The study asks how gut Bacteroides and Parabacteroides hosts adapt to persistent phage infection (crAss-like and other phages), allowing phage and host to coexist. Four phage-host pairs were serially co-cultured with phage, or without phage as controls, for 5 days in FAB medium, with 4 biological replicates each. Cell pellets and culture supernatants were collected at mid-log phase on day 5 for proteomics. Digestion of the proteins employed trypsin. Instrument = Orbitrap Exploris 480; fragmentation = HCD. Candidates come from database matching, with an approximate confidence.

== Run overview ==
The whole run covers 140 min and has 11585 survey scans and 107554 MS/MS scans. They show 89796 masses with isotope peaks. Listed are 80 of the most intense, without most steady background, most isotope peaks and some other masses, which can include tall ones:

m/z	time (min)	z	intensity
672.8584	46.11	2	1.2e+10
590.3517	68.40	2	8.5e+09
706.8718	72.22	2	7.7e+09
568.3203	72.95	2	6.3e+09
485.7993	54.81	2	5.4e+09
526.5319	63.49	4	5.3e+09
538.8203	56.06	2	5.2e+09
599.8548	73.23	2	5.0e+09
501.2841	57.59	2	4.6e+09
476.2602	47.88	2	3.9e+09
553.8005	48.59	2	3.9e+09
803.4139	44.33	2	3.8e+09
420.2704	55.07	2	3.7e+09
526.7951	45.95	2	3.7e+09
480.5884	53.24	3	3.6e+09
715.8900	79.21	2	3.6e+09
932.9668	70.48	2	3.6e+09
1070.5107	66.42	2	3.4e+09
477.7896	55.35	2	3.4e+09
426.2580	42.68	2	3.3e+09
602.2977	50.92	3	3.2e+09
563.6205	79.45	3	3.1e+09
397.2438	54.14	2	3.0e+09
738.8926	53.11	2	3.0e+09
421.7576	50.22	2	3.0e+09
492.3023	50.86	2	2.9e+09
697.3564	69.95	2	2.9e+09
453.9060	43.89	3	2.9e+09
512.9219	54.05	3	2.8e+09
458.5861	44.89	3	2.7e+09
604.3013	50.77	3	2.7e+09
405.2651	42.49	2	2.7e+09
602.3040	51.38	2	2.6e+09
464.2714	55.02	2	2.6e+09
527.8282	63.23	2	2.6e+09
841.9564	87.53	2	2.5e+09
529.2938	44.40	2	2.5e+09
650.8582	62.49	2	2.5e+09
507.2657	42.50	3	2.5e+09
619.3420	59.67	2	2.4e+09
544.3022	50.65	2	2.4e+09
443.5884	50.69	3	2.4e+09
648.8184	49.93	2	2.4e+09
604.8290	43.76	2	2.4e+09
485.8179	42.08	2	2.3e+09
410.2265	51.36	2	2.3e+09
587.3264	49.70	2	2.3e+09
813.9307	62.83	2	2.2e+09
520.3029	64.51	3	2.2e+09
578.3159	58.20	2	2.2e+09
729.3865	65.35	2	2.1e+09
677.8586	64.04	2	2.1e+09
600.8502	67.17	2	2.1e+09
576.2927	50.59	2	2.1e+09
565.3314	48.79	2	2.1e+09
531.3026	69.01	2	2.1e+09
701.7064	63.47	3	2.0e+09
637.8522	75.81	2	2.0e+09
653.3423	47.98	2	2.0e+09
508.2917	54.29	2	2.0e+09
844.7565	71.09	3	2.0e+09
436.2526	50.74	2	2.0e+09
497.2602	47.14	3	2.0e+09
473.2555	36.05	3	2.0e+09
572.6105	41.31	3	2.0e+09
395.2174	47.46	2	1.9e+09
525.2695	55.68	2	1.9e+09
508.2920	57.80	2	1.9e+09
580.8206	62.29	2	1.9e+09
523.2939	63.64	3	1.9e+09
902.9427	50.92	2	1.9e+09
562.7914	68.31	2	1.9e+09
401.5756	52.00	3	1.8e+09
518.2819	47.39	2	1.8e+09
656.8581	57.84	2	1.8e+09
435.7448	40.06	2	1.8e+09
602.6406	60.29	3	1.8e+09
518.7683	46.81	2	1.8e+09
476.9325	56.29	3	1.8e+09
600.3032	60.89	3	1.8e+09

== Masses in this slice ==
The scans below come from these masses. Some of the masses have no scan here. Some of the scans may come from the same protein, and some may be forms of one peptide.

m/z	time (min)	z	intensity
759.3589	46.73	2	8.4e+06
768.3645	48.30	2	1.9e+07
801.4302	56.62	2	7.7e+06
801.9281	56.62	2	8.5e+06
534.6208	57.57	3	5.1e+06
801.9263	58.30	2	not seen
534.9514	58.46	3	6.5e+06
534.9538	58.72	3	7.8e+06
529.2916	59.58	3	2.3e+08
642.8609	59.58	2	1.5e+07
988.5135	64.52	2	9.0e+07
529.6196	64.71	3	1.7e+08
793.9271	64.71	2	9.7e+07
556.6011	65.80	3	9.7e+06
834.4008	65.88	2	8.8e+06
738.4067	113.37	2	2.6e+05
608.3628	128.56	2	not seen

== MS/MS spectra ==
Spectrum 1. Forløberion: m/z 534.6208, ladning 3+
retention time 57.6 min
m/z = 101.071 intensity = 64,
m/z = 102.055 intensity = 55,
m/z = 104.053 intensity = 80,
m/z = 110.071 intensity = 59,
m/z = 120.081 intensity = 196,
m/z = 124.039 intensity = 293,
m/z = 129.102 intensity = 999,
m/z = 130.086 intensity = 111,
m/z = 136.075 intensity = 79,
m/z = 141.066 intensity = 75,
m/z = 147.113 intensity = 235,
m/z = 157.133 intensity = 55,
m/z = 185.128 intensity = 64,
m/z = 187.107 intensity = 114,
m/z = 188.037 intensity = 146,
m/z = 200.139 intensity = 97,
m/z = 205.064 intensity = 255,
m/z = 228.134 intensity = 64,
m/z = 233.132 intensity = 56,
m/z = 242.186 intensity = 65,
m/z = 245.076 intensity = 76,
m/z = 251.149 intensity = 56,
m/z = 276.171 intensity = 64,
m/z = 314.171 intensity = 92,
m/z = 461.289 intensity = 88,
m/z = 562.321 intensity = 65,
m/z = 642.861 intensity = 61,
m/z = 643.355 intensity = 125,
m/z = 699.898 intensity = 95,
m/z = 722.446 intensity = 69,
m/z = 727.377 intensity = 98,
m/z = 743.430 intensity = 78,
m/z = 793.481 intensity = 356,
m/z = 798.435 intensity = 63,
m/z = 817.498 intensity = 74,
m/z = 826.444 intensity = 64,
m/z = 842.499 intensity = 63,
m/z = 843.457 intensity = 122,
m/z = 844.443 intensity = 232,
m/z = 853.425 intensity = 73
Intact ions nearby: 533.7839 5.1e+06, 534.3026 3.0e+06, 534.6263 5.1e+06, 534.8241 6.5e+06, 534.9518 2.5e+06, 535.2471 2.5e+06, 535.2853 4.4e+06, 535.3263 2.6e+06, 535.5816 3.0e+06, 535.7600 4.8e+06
Top candidate: GM[Oxidation]IAEIKPNGTDIVK (90%)
Source protein: Galactokinase (galK, A0A412PBX2, Bacteroides intestinalis)
Interpreted peaks: {"147.113": "y1", "843.457": "y8", "642.861": "y12++", "205.064": "b2", "129.102": "y1-H2O", "130.086": "y1-NH3", "826.444": "y8-NH3", "141.066": "b2-CH4SO", "102.055": "E immonium", "104.053": "M immonium"}

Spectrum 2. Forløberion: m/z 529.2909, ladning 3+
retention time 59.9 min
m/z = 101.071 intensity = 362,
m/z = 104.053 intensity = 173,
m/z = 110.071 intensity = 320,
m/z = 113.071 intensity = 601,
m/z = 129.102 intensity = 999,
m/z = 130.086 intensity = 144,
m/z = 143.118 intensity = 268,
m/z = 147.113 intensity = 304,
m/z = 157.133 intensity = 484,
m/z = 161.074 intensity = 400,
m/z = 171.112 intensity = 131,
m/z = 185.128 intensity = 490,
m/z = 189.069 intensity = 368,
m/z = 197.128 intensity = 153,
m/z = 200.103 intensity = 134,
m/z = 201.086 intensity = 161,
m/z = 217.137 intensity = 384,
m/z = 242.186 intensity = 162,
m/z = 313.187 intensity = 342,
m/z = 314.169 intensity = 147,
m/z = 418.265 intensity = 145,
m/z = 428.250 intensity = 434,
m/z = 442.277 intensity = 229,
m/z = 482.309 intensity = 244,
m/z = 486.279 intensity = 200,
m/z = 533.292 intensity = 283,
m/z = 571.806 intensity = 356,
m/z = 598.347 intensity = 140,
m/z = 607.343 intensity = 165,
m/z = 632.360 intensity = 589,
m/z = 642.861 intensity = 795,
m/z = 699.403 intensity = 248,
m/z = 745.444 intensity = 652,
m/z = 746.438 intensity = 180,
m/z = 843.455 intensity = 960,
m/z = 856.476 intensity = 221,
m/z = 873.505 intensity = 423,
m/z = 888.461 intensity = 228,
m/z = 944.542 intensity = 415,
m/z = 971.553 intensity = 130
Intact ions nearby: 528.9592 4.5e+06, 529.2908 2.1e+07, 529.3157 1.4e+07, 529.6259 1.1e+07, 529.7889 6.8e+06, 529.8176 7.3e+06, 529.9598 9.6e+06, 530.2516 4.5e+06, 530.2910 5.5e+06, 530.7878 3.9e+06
Relative to scan 1, this peptide measures about 15.99 Da lighter. Recurring here: that scan's y1, y8 and y12++. Shifted by that mass: scan 1's b2 to 189.069.
Top candidate: GMIAEIKPNGTDIVK (99%)
Source protein: Galactokinase (galK, A0A412PBX2, Bacteroides intestinalis)
Interpreted peaks: {"147.113": "y1", "632.360": "y6", "843.455": "y8", "971.553": "y9", "486.279": "y9++", "607.343": "y11++", "642.861": "y12++", "699.403": "y13++", "189.069": "b2", "129.102": "y1-H2O", "130.086": "y1-NH3", "161.074": "a2", "314.169": "internal IAE", "104.053": "M immonium"}
Another precursor seems to contribute: IAQIVDGLTK (2+), giving b2 185.128, b3 313.187, y4 418.265, y5 533.292, y7 745.444, y8 873.505, y9 944.542

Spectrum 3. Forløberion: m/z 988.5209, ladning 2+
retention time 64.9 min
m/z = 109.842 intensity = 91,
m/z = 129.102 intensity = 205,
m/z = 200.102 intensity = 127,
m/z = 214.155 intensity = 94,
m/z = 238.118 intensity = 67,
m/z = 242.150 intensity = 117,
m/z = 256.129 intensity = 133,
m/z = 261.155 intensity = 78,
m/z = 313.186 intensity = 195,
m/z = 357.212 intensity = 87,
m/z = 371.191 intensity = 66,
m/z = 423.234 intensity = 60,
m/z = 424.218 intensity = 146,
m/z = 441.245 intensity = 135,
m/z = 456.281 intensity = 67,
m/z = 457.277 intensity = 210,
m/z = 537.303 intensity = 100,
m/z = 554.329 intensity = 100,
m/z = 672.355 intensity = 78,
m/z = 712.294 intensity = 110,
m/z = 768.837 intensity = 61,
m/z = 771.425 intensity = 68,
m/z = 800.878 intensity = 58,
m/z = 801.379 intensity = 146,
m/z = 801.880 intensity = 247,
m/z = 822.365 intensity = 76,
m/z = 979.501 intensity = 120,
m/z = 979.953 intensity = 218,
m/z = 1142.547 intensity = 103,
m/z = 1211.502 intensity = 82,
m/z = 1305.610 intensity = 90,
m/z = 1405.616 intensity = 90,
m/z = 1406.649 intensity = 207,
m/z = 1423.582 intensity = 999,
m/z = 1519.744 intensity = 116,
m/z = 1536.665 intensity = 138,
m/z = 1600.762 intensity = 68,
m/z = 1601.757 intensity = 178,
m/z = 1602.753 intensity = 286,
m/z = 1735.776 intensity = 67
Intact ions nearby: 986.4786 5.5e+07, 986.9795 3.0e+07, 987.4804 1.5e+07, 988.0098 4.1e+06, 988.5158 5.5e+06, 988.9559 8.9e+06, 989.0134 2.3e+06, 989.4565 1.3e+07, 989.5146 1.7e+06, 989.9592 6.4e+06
Top candidate: not identified
Some peaks fit a peptide that may have been co-isolated: QLAQLPDSC[Carbamidomethyl]AASADC[Carbamidomethyl]LEK (2+), giving b2 242.150, b3 313.186, b4 441.245, b5 554.329, y7 822.365, y11 1211.502, y13 1423.582, y14 1536.665

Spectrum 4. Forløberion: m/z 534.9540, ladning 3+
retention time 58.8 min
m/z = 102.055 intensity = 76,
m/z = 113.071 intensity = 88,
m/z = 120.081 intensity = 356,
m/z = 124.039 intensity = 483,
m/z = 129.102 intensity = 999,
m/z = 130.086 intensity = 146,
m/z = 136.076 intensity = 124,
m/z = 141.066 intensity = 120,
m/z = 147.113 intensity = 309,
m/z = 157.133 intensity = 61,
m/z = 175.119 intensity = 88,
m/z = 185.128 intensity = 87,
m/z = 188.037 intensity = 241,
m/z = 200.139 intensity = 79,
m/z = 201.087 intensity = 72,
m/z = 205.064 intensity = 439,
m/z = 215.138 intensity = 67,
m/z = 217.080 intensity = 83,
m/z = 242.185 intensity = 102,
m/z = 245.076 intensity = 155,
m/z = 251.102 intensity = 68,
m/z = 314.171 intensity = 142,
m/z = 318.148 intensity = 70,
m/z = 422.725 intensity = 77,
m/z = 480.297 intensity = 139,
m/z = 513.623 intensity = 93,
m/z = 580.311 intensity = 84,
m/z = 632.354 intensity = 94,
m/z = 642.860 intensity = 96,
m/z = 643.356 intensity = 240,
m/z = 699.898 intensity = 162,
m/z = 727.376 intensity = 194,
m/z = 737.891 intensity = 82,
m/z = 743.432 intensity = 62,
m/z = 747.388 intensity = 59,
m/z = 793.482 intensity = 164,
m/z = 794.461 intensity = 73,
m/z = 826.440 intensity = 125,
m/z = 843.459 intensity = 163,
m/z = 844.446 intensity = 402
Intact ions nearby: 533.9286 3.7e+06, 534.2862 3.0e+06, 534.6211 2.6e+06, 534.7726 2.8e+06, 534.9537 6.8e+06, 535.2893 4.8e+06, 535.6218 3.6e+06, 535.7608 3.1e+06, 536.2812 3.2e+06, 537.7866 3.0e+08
Against scan 1, the neutral mass is about 1.00 Da heavier. The peaks in common include scan 1's b2 and y1. Moved by the same mass, divided by the ion's charge: scan 1's y8 to 844.446, y12++ to 643.356.
Top candidate: GM[Oxidation]IAEIKPN[Deamidated]GTDIVK (90%)
Source protein: Galactokinase (galK, A0A412PBX2, Bacteroides intestinalis)
Interpreted peaks: {"147.113": "y1", "632.354": "y6", "747.388": "y7", "844.446": "y8", "422.725": "y8++", "643.356": "y12++", "699.898": "y13++", "205.064": "b2", "318.148": "b3", "129.102": "y1-H2O", "130.086": "y1-NH3", "826.440": "y8-H2O", "141.066": "b2-CH4SO", "513.623": "p-CH4SO+++", "314.171": "internal IAE", "102.055": "E immonium"}

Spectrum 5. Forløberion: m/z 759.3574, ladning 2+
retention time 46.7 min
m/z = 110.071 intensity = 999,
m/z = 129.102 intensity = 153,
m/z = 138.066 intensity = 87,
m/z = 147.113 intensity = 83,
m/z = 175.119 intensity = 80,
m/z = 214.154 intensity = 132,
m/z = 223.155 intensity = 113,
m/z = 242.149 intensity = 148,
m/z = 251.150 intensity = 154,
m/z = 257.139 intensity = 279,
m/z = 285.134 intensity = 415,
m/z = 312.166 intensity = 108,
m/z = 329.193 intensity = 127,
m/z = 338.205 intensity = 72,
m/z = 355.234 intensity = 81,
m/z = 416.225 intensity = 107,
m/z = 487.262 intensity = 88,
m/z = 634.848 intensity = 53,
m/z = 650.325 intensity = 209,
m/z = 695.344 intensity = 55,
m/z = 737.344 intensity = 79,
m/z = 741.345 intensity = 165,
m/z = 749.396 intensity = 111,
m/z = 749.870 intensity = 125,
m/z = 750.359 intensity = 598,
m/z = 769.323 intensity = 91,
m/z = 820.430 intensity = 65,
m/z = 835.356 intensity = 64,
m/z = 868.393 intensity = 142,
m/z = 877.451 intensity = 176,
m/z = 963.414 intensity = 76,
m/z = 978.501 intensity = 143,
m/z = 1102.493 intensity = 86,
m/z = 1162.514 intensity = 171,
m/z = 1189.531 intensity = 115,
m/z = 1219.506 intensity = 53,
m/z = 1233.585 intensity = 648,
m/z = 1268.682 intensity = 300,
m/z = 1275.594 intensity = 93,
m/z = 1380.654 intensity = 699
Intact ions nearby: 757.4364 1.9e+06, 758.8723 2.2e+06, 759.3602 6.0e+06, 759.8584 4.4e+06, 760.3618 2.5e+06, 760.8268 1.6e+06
Top candidate: HFDGT[Dehydrated]TGAVYASPGR (45%); or HFD[Dehydrated]GTTGAVYASPGR (45%)
The peaks do not settle the modification site.
Source protein: Galactokinase (galK, A0A412PBX2, Bacteroides intestinalis)
Interpreted peaks (first sequence): {"175.119": "y1", "329.193": "y3", "416.225": "y4", "487.262": "y5", "650.325": "y6", "749.396": "y7", "820.430": "y8", "877.451": "y9", "978.501": "y10", "1233.585": "y13", "1380.654": "y14", "285.134": "b2", "769.323": "b8", "868.393": "b9", "1102.493": "b11", "1189.531": "b12", "312.166": "y3-NH3", "257.139": "a2", "750.359": "p-H2O++", "110.071": "H immonium"}

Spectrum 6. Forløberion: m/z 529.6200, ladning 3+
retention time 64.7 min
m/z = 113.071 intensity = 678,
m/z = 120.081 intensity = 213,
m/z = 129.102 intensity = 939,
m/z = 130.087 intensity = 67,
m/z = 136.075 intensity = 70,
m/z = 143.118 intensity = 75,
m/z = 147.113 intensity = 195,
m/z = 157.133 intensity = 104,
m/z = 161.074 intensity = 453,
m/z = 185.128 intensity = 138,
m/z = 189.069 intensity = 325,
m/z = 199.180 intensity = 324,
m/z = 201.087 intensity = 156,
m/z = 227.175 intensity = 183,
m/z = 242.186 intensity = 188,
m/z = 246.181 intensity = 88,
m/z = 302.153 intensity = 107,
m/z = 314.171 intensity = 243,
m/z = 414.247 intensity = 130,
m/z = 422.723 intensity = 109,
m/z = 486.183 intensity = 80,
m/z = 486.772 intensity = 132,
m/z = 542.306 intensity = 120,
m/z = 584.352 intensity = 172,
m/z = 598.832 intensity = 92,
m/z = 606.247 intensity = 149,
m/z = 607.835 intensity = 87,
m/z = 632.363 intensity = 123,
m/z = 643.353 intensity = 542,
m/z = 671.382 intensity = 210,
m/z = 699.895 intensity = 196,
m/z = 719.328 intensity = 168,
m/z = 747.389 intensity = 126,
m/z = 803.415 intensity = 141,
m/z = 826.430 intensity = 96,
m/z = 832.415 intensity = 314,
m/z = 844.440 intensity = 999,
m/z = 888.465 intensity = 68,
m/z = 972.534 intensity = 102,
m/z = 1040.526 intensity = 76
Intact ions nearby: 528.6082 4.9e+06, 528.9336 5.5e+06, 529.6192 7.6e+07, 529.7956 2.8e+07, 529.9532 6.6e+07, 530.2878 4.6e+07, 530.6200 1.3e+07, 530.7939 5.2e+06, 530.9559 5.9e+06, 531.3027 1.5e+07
Relative to scan 2, this peptide measures about 0.99 Da heavier. The peaks in common include that scan's b2, y1 and y6. Shifted by that mass, divided by the ion's charge: scan 2's y8 to 844.440, y9 to 972.534, y9++ to 486.772, y11++ to 607.835, y12++ to 643.353.
Top candidate: GMIAEIKPN[Deamidated]GTDIVK (99%)
Source protein: Galactokinase (galK, A0A412PBX2, Bacteroides intestinalis)
Interpreted peaks: {"147.113": "y1", "246.181": "y2", "632.363": "y6", "747.389": "y7", "844.440": "y8", "422.723": "y8++", "972.534": "y9", "486.772": "y9++", "607.835": "y11++", "643.353": "y12++", "699.895": "y13++", "189.069": "b2", "302.153": "b3", "129.102": "y1-H2O", "130.087": "y1-NH3", "826.430": "y8-H2O", "598.832": "y11-H2O++", "161.074": "a2", "157.133": "internal IA-CO", "185.128": "internal IA", "201.087": "internal AE", "242.186": "internal IK", "314.171": "internal IAE", "486.183": "internal PN[Deamidated]GTD"}

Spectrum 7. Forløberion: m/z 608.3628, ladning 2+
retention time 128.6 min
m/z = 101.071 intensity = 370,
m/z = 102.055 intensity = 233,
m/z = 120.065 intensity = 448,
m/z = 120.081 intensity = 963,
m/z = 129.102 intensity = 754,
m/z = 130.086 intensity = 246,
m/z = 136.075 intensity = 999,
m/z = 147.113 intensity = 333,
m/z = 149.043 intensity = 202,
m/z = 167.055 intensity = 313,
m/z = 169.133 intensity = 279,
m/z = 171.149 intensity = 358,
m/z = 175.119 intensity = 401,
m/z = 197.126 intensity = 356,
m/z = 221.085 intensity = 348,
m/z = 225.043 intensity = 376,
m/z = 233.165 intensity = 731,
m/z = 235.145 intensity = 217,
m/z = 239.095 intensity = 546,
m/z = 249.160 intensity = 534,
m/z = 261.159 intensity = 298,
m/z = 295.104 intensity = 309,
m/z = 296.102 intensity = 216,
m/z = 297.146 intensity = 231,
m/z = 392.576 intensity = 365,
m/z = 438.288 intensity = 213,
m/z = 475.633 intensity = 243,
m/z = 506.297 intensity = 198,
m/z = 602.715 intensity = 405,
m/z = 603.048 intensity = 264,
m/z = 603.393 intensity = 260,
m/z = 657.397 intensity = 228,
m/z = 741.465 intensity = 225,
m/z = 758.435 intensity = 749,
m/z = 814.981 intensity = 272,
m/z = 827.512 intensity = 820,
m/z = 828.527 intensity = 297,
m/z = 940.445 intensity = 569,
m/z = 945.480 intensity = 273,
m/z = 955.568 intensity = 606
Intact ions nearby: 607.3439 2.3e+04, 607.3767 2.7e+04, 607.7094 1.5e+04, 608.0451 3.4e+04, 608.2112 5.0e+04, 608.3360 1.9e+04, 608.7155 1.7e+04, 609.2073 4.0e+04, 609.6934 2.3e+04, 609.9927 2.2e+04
Top candidate: no peptide assigned

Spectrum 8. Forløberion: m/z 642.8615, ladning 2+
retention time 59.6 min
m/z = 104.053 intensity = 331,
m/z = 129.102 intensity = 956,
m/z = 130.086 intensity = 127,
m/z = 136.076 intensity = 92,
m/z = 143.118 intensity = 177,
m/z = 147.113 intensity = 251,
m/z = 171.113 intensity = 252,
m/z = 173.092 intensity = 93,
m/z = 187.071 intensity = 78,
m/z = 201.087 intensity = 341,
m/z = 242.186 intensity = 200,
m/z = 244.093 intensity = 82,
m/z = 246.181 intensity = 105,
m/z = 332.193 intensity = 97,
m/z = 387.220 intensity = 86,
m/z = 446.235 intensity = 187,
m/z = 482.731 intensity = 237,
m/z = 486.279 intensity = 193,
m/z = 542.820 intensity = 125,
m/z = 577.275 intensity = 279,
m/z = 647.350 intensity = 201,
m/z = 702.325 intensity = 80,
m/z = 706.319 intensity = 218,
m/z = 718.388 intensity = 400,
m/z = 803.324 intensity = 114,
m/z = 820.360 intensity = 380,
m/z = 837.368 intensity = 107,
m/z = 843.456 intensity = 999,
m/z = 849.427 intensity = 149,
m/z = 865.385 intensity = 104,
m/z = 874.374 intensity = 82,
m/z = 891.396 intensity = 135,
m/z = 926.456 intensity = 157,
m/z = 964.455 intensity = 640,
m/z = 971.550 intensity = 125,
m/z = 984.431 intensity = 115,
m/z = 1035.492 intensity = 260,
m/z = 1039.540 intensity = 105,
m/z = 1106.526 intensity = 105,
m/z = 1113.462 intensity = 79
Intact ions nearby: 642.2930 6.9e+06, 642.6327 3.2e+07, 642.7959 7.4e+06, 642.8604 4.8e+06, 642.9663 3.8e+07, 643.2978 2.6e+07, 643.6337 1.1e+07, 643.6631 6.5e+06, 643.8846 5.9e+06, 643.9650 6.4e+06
Compared with scan 2, this peptide measures about 301.14 Da lighter. The two peak together, so the shorter may have broken off the longer in the ion source. Shared peaks include that scan's y1, y8, y9 and y9++.
Top candidate: AEIKPNGTDIVK (99%)
Source protein: Galactokinase (galK, A0A412PBX2, Bacteroides intestinalis)
Interpreted peaks: {"147.113": "y1", "246.181": "y2", "843.456": "y8", "971.550": "y9", "486.279": "y9++", "542.820": "y10++", "201.087": "b2", "926.456": "b9", "1039.540": "b10", "129.102": "y1-H2O", "130.086": "y1-NH3", "173.092": "a2"}

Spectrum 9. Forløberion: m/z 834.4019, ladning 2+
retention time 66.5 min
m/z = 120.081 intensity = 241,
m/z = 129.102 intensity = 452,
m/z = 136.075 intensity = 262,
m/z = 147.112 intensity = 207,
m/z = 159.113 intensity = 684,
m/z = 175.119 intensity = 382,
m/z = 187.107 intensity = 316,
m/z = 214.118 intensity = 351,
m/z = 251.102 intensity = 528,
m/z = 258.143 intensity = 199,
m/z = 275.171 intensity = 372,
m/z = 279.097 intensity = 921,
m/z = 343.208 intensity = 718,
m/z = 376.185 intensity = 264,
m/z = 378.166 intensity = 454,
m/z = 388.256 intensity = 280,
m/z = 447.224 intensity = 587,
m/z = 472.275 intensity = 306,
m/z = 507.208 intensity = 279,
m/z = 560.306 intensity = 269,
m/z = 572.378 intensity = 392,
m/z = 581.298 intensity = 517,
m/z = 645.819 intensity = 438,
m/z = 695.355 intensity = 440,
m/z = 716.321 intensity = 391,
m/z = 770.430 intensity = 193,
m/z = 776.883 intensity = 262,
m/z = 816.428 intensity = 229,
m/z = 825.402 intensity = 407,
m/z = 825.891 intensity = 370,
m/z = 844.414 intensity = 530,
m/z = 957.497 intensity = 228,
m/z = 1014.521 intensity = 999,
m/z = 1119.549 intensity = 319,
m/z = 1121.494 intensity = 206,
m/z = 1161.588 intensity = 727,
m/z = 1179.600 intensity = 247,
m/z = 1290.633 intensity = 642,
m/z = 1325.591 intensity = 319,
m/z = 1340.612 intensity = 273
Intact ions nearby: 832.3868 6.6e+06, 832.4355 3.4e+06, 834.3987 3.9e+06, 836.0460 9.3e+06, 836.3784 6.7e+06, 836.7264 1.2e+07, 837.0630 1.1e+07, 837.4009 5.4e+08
Top candidate: DYVEFGLKEEDAPR (99%)
Source protein: Galactokinase (galK, A0A412PBX2, Bacteroides intestinalis)
Interpreted peaks: {"175.119": "y1", "343.208": "y3", "716.321": "y6", "844.414": "y7", "957.497": "y8", "1014.521": "y9", "1161.588": "y10", "581.298": "y10++", "1290.633": "y11", "645.819": "y11++", "695.355": "y12++", "776.883": "y13++", "279.097": "b2", "378.166": "b3", "507.208": "b4", "1325.591": "b11", "251.102": "a2", "825.891": "p-NH3++", "258.143": "internal KE", "376.185": "internal VEF", "447.224": "internal EFGL", "120.081": "F immonium", "136.075": "Y immonium"}

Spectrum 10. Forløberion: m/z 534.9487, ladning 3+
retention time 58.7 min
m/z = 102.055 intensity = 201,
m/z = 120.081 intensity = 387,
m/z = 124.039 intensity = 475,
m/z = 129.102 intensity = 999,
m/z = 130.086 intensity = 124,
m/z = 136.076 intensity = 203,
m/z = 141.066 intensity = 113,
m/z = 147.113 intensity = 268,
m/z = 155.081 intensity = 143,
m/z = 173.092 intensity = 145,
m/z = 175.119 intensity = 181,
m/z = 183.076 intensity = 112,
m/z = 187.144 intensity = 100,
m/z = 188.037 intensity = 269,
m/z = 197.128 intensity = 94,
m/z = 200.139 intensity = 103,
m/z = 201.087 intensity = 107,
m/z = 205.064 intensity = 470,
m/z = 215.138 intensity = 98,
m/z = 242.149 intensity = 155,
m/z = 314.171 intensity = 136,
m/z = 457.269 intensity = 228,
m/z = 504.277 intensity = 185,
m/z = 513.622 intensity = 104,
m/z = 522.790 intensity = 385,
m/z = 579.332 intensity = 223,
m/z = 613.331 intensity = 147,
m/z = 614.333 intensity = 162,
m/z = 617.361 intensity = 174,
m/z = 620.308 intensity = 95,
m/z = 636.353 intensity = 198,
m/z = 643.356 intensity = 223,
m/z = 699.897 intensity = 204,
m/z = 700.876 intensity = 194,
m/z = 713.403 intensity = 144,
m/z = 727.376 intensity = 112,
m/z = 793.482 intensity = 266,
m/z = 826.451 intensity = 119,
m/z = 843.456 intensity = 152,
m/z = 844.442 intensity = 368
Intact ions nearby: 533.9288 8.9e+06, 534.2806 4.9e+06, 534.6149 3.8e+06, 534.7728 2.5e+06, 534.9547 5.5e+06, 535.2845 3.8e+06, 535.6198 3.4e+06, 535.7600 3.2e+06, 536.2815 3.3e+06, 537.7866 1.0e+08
Same precursor as scan 4 and at about the same time. Recurring here: that scan's b2, y1, y8, y12++ and y13++.
Top candidate: GM[Oxidation]IAEIKPN[Deamidated]GTDIVK (65%)
Source protein: Galactokinase (galK, A0A412PBX2, Bacteroides intestinalis), if the peptide is right
Interpreted peaks: {"147.113": "y1", "844.442": "y8", "643.356": "y12++", "699.897": "y13++", "205.064": "b2", "129.102": "y1-H2O", "130.086": "y1-NH3", "457.269": "y4-NH3", "141.066": "b2-CH4SO", "513.622": "p-CH4SO+++", "314.171": "internal IAE", "102.055": "E immonium"}

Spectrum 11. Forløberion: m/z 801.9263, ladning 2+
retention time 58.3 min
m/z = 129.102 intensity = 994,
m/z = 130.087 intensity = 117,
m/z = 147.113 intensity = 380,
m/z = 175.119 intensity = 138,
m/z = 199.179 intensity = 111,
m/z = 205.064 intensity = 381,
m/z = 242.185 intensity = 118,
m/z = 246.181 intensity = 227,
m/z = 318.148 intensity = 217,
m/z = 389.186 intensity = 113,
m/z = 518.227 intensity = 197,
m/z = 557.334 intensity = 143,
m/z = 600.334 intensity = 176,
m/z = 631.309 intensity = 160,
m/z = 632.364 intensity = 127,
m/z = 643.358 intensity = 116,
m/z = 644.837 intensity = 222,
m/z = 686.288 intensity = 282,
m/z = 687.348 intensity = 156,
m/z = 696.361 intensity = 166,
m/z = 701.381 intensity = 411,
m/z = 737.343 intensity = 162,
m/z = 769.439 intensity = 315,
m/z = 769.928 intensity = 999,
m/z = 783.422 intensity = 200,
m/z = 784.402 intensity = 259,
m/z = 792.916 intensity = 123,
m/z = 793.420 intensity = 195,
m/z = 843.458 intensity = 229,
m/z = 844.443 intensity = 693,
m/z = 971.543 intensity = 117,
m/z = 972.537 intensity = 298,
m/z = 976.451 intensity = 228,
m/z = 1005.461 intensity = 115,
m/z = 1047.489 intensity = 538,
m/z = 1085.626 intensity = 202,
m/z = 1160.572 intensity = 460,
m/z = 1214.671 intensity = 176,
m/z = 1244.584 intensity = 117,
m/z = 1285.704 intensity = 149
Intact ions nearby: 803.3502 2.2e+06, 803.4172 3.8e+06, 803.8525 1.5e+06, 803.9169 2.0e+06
The same neutral mass as scan 4, in a different charge state. Recurring here: that scan's b2, b3, y1, y6, y8 and y12++.
Top candidate: GM[Oxidation]IAEIKPN[Deamidated]GTDIVK (98%)
Source protein: Galactokinase (galK, A0A412PBX2, Bacteroides intestinalis)
Interpreted peaks: {"147.113": "y1", "246.181": "y2", "632.364": "y6", "844.443": "y8", "972.537": "y9", "1085.626": "y10", "1214.671": "y11", "1285.704": "y12", "643.358": "y12++", "205.064": "b2", "318.148": "b3", "389.186": "b4", "518.227": "b5", "631.309": "b6", "1244.584": "b12", "129.102": "y1-H2O", "130.087": "y1-NH3", "557.334": "y5-H2O", "769.928": "p-CH4SO++", "792.916": "p-H2O++", "793.420": "p-NH3++"}

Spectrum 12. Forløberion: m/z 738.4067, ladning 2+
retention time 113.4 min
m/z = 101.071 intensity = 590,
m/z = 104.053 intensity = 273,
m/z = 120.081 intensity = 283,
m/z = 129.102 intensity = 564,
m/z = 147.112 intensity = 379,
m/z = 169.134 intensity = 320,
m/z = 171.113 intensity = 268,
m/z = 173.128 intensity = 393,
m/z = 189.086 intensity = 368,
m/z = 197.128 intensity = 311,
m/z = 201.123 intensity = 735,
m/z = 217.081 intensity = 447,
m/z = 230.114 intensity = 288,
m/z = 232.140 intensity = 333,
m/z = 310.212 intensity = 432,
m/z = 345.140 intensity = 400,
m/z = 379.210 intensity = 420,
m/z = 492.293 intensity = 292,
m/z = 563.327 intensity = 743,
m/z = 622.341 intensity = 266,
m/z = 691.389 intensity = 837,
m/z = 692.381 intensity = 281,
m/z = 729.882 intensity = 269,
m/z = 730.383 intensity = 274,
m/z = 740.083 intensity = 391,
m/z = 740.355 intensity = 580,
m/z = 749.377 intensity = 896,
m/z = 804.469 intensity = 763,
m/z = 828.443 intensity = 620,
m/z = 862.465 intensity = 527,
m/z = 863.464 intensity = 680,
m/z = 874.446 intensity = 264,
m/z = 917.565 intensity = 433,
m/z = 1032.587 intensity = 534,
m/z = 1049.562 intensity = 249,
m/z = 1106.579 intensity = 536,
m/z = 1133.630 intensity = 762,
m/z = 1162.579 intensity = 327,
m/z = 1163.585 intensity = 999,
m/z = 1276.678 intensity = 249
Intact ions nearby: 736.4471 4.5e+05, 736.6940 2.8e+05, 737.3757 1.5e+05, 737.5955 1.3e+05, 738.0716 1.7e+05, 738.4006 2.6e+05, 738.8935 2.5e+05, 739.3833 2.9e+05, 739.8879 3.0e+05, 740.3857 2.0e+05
Top candidate: not identified
Some peaks fit a peptide that may have been co-isolated: SEQTDLLQALFGR (2+), giving b2 217.081, y2 232.140, b3 345.140, y3 379.210, y4 492.293, y5 563.327, y6 691.389, y7 804.469, y9 1032.587, y10 1133.630

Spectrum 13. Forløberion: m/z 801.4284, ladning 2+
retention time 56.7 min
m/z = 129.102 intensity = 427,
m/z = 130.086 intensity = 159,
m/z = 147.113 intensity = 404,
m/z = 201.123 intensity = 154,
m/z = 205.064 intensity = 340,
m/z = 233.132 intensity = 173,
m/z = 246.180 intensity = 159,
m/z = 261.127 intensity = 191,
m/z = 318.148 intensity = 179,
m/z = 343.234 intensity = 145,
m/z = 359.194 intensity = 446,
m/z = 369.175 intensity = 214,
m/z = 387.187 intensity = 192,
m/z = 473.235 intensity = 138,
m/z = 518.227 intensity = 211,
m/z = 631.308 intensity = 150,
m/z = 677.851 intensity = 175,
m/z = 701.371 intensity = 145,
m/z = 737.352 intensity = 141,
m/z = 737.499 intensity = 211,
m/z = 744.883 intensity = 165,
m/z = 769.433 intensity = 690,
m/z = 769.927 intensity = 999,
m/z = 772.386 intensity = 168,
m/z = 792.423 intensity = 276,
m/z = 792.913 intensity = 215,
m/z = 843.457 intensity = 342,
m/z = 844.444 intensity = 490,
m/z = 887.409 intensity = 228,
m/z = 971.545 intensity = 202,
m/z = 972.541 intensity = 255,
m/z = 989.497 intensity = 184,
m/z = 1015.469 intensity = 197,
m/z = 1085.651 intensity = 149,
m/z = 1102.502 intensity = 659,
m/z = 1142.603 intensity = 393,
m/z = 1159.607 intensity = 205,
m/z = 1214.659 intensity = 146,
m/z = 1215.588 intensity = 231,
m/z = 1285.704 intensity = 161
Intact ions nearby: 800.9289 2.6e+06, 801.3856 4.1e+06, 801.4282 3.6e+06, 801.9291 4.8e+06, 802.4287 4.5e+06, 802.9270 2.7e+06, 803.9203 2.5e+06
Same neutral mass as scan 1, at another charge. The peaks in common include scan 1's b2, y1 and y8.
Top candidate: GM[Oxidation]IAEIKPNGTDIVK (99%)
Source protein: Galactokinase (galK, A0A412PBX2, Bacteroides intestinalis)
Interpreted peaks: {"147.113": "y1", "246.180": "y2", "843.457": "y8", "971.545": "y9", "205.064": "b2", "318.148": "b3", "518.227": "b5", "631.308": "b6", "129.102": "y1-H2O", "130.086": "y1-NH3", "769.433": "p-CH4SO++", "792.423": "p-H2O++", "792.913": "p-NH3++", "769.927": "p-CH4SO++ M+1"}
Another precursor seems to contribute: LDGTLSQDGELNPDK (2+), giving y3 359.194, b4 387.187, y4 473.235, y7 772.386, b9 887.409, y9 1015.469, y10 1102.502, y11 1215.588

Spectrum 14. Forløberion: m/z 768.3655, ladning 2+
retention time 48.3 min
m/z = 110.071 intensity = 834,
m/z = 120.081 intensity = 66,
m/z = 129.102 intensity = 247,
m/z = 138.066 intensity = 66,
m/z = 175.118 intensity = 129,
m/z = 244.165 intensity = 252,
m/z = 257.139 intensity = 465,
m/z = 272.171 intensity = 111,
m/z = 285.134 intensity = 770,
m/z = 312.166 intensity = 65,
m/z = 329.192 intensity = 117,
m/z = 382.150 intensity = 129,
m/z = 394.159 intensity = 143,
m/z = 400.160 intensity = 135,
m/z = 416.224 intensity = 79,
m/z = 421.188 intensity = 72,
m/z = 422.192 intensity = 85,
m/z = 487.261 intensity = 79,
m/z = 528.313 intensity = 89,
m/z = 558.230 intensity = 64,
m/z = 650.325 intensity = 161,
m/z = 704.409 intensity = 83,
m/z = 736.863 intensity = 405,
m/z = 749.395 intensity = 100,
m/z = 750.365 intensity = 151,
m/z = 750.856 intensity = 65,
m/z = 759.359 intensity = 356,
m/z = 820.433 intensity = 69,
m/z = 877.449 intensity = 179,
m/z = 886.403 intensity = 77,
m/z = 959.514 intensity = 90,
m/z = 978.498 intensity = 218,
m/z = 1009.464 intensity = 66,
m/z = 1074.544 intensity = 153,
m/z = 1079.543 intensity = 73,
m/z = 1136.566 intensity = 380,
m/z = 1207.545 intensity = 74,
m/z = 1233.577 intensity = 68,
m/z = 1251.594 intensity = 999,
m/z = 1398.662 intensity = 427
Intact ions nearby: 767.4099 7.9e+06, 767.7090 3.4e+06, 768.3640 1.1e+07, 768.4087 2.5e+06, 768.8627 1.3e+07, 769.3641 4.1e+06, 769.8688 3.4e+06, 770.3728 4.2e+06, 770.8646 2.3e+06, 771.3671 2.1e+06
Top candidate: HFDGTTGAVYASPGR (99%)
Source protein: Galactokinase (galK, A0A412PBX2, Bacteroides intestinalis)
Interpreted peaks: {"175.118": "y1", "329.192": "y3", "416.224": "y4", "487.261": "y5", "650.325": "y6", "749.395": "y7", "820.433": "y8", "877.449": "y9", "978.498": "y10", "1079.543": "y11", "1136.566": "y12", "1251.594": "y13", "1398.662": "y14", "285.134": "b2", "400.160": "b3", "558.230": "b5", "886.403": "b9", "1207.545": "b12", "312.166": "y3-NH3", "1233.577": "y13-H2O", "382.150": "b3-H2O", "257.139": "a2", "759.359": "p-H2O++", "110.071": "H immonium", "120.081": "F immonium"}

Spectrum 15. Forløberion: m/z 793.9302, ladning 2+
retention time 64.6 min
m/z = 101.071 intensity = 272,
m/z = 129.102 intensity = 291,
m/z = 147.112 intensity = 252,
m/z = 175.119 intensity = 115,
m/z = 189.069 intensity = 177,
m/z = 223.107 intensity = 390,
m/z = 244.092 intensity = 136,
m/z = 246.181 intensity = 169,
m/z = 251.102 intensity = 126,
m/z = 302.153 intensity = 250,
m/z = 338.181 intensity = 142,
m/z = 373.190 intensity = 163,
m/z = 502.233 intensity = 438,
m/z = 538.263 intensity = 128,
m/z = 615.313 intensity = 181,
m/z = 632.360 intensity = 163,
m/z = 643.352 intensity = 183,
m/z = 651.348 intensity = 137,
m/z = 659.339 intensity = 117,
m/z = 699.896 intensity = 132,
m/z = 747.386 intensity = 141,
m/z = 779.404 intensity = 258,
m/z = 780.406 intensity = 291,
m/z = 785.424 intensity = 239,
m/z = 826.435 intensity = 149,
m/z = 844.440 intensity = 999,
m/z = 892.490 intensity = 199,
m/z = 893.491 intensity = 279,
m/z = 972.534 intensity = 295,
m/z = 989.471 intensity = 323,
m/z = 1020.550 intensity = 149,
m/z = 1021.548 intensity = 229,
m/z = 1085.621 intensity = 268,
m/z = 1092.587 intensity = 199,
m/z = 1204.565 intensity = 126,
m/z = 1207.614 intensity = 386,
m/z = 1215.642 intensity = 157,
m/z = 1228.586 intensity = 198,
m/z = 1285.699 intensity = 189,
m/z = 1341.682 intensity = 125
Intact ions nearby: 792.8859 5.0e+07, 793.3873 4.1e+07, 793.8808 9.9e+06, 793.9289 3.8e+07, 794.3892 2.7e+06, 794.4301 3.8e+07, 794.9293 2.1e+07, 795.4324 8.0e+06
The same neutral mass as scan 6, at another charge and at about the same time. Recurring here: scan 6's y1, y2, y6, y7, y8, y9, y12++ and y13++.
Top candidate: GMIAEIKPN[Deamidated]GTDIVK (99%)
Source protein: Galactokinase (galK, A0A412PBX2, Bacteroides intestinalis)
Interpreted peaks: {"147.112": "y1", "246.181": "y2", "632.360": "y6", "747.386": "y7", "844.440": "y8", "972.534": "y9", "1085.621": "y10", "1285.699": "y12", "643.352": "y12++", "699.896": "y13++", "189.069": "b2", "302.153": "b3", "373.190": "b4", "502.233": "b5", "615.313": "b6", "1228.586": "b12", "1341.682": "b13", "129.102": "y1-H2O", "826.435": "y8-H2O"}

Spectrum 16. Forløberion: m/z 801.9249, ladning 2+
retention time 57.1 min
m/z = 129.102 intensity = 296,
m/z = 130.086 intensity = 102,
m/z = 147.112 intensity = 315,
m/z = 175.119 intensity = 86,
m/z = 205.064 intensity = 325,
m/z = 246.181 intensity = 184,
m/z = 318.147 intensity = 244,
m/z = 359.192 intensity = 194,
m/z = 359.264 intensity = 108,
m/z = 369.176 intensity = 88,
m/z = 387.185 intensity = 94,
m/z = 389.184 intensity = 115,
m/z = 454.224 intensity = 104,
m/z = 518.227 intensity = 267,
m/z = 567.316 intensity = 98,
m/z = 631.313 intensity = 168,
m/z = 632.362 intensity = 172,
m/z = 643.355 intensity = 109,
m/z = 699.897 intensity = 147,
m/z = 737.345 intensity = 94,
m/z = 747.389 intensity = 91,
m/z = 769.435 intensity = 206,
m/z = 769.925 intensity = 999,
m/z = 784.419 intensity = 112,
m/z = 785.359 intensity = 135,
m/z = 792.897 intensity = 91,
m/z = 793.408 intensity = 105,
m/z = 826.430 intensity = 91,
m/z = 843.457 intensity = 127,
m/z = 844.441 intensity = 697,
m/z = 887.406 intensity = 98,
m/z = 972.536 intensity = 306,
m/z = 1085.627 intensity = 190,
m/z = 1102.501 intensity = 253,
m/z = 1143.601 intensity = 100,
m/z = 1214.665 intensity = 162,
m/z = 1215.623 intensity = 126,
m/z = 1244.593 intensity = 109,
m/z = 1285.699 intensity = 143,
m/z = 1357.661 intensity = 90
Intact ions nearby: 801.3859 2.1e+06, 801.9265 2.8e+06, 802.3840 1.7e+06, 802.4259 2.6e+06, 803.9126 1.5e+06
The same precursor as scan 11. The peaks in common include that scan's y2, y6, y8, y9, y10, y11, y12 and y12++.
Top candidate: GM[Oxidation]IAEIKPN[Deamidated]GTDIVK (99%)
Source protein: Galactokinase (galK, A0A412PBX2, Bacteroides intestinalis)
Interpreted peaks: {"147.112": "y1", "246.181": "y2", "359.264": "y3", "632.362": "y6", "747.389": "y7", "844.441": "y8", "972.536": "y9", "1085.627": "y10", "1214.665": "y11", "1285.699": "y12", "643.355": "y12++", "699.897": "y13++", "205.064": "b2", "318.147": "b3", "389.184": "b4", "518.227": "b5", "631.313": "b6", "1244.593": "b12", "1357.661": "b13", "129.102": "y1-H2O", "130.086": "y1-NH3", "826.430": "y8-H2O", "567.316": "b6-CH4SO", "769.925": "p-CH4SO++", "793.408": "p-NH3++", "387.185": "internal GTDI"}

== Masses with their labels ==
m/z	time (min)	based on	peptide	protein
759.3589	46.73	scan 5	HFDGT[Dehydrated]TGAVYASPGR (site uncertain)	galK
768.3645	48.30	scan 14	HFDGTTGAVYASPGR	galK
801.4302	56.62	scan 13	GM[Oxidation]IAEIKPNGTDIVK	galK
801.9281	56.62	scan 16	GM[Oxidation]IAEIKPN[Deamidated]GTDIVK	galK
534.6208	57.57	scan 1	GM[Oxidation]IAEIKPNGTDIVK	galK
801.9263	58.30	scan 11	GM[Oxidation]IAEIKPN[Deamidated]GTDIVK	galK
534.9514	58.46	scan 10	GM[Oxidation]IAEIKPN[Deamidated]GTDIVK (uncertain)	galK, if the peptide is right
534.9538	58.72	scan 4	GM[Oxidation]IAEIKPN[Deamidated]GTDIVK	galK
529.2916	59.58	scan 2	GMIAEIKPNGTDIVK	galK
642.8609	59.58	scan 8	AEIKPNGTDIVK	galK
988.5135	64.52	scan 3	no label	-
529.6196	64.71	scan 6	GMIAEIKPN[Deamidated]GTDIVK	galK
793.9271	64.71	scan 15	GMIAEIKPN[Deamidated]GTDIVK	galK
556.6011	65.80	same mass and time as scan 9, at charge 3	DYVEFGLKEEDAPR	galK
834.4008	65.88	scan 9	DYVEFGLKEEDAPR	galK
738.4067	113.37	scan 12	no label	-
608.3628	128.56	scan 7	no label	-

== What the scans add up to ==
- Scans 1, 2, 4, 5, 6, 8, 9, 11, 13, 14, 15 and 16: 4 peptides of Galactokinase (galK, A0A412PBX2, Bacteroides intestinalis). These scans cover residues 13-27, 50-64 and 72-85 of its 384 residues. Scan 10 may belong here too.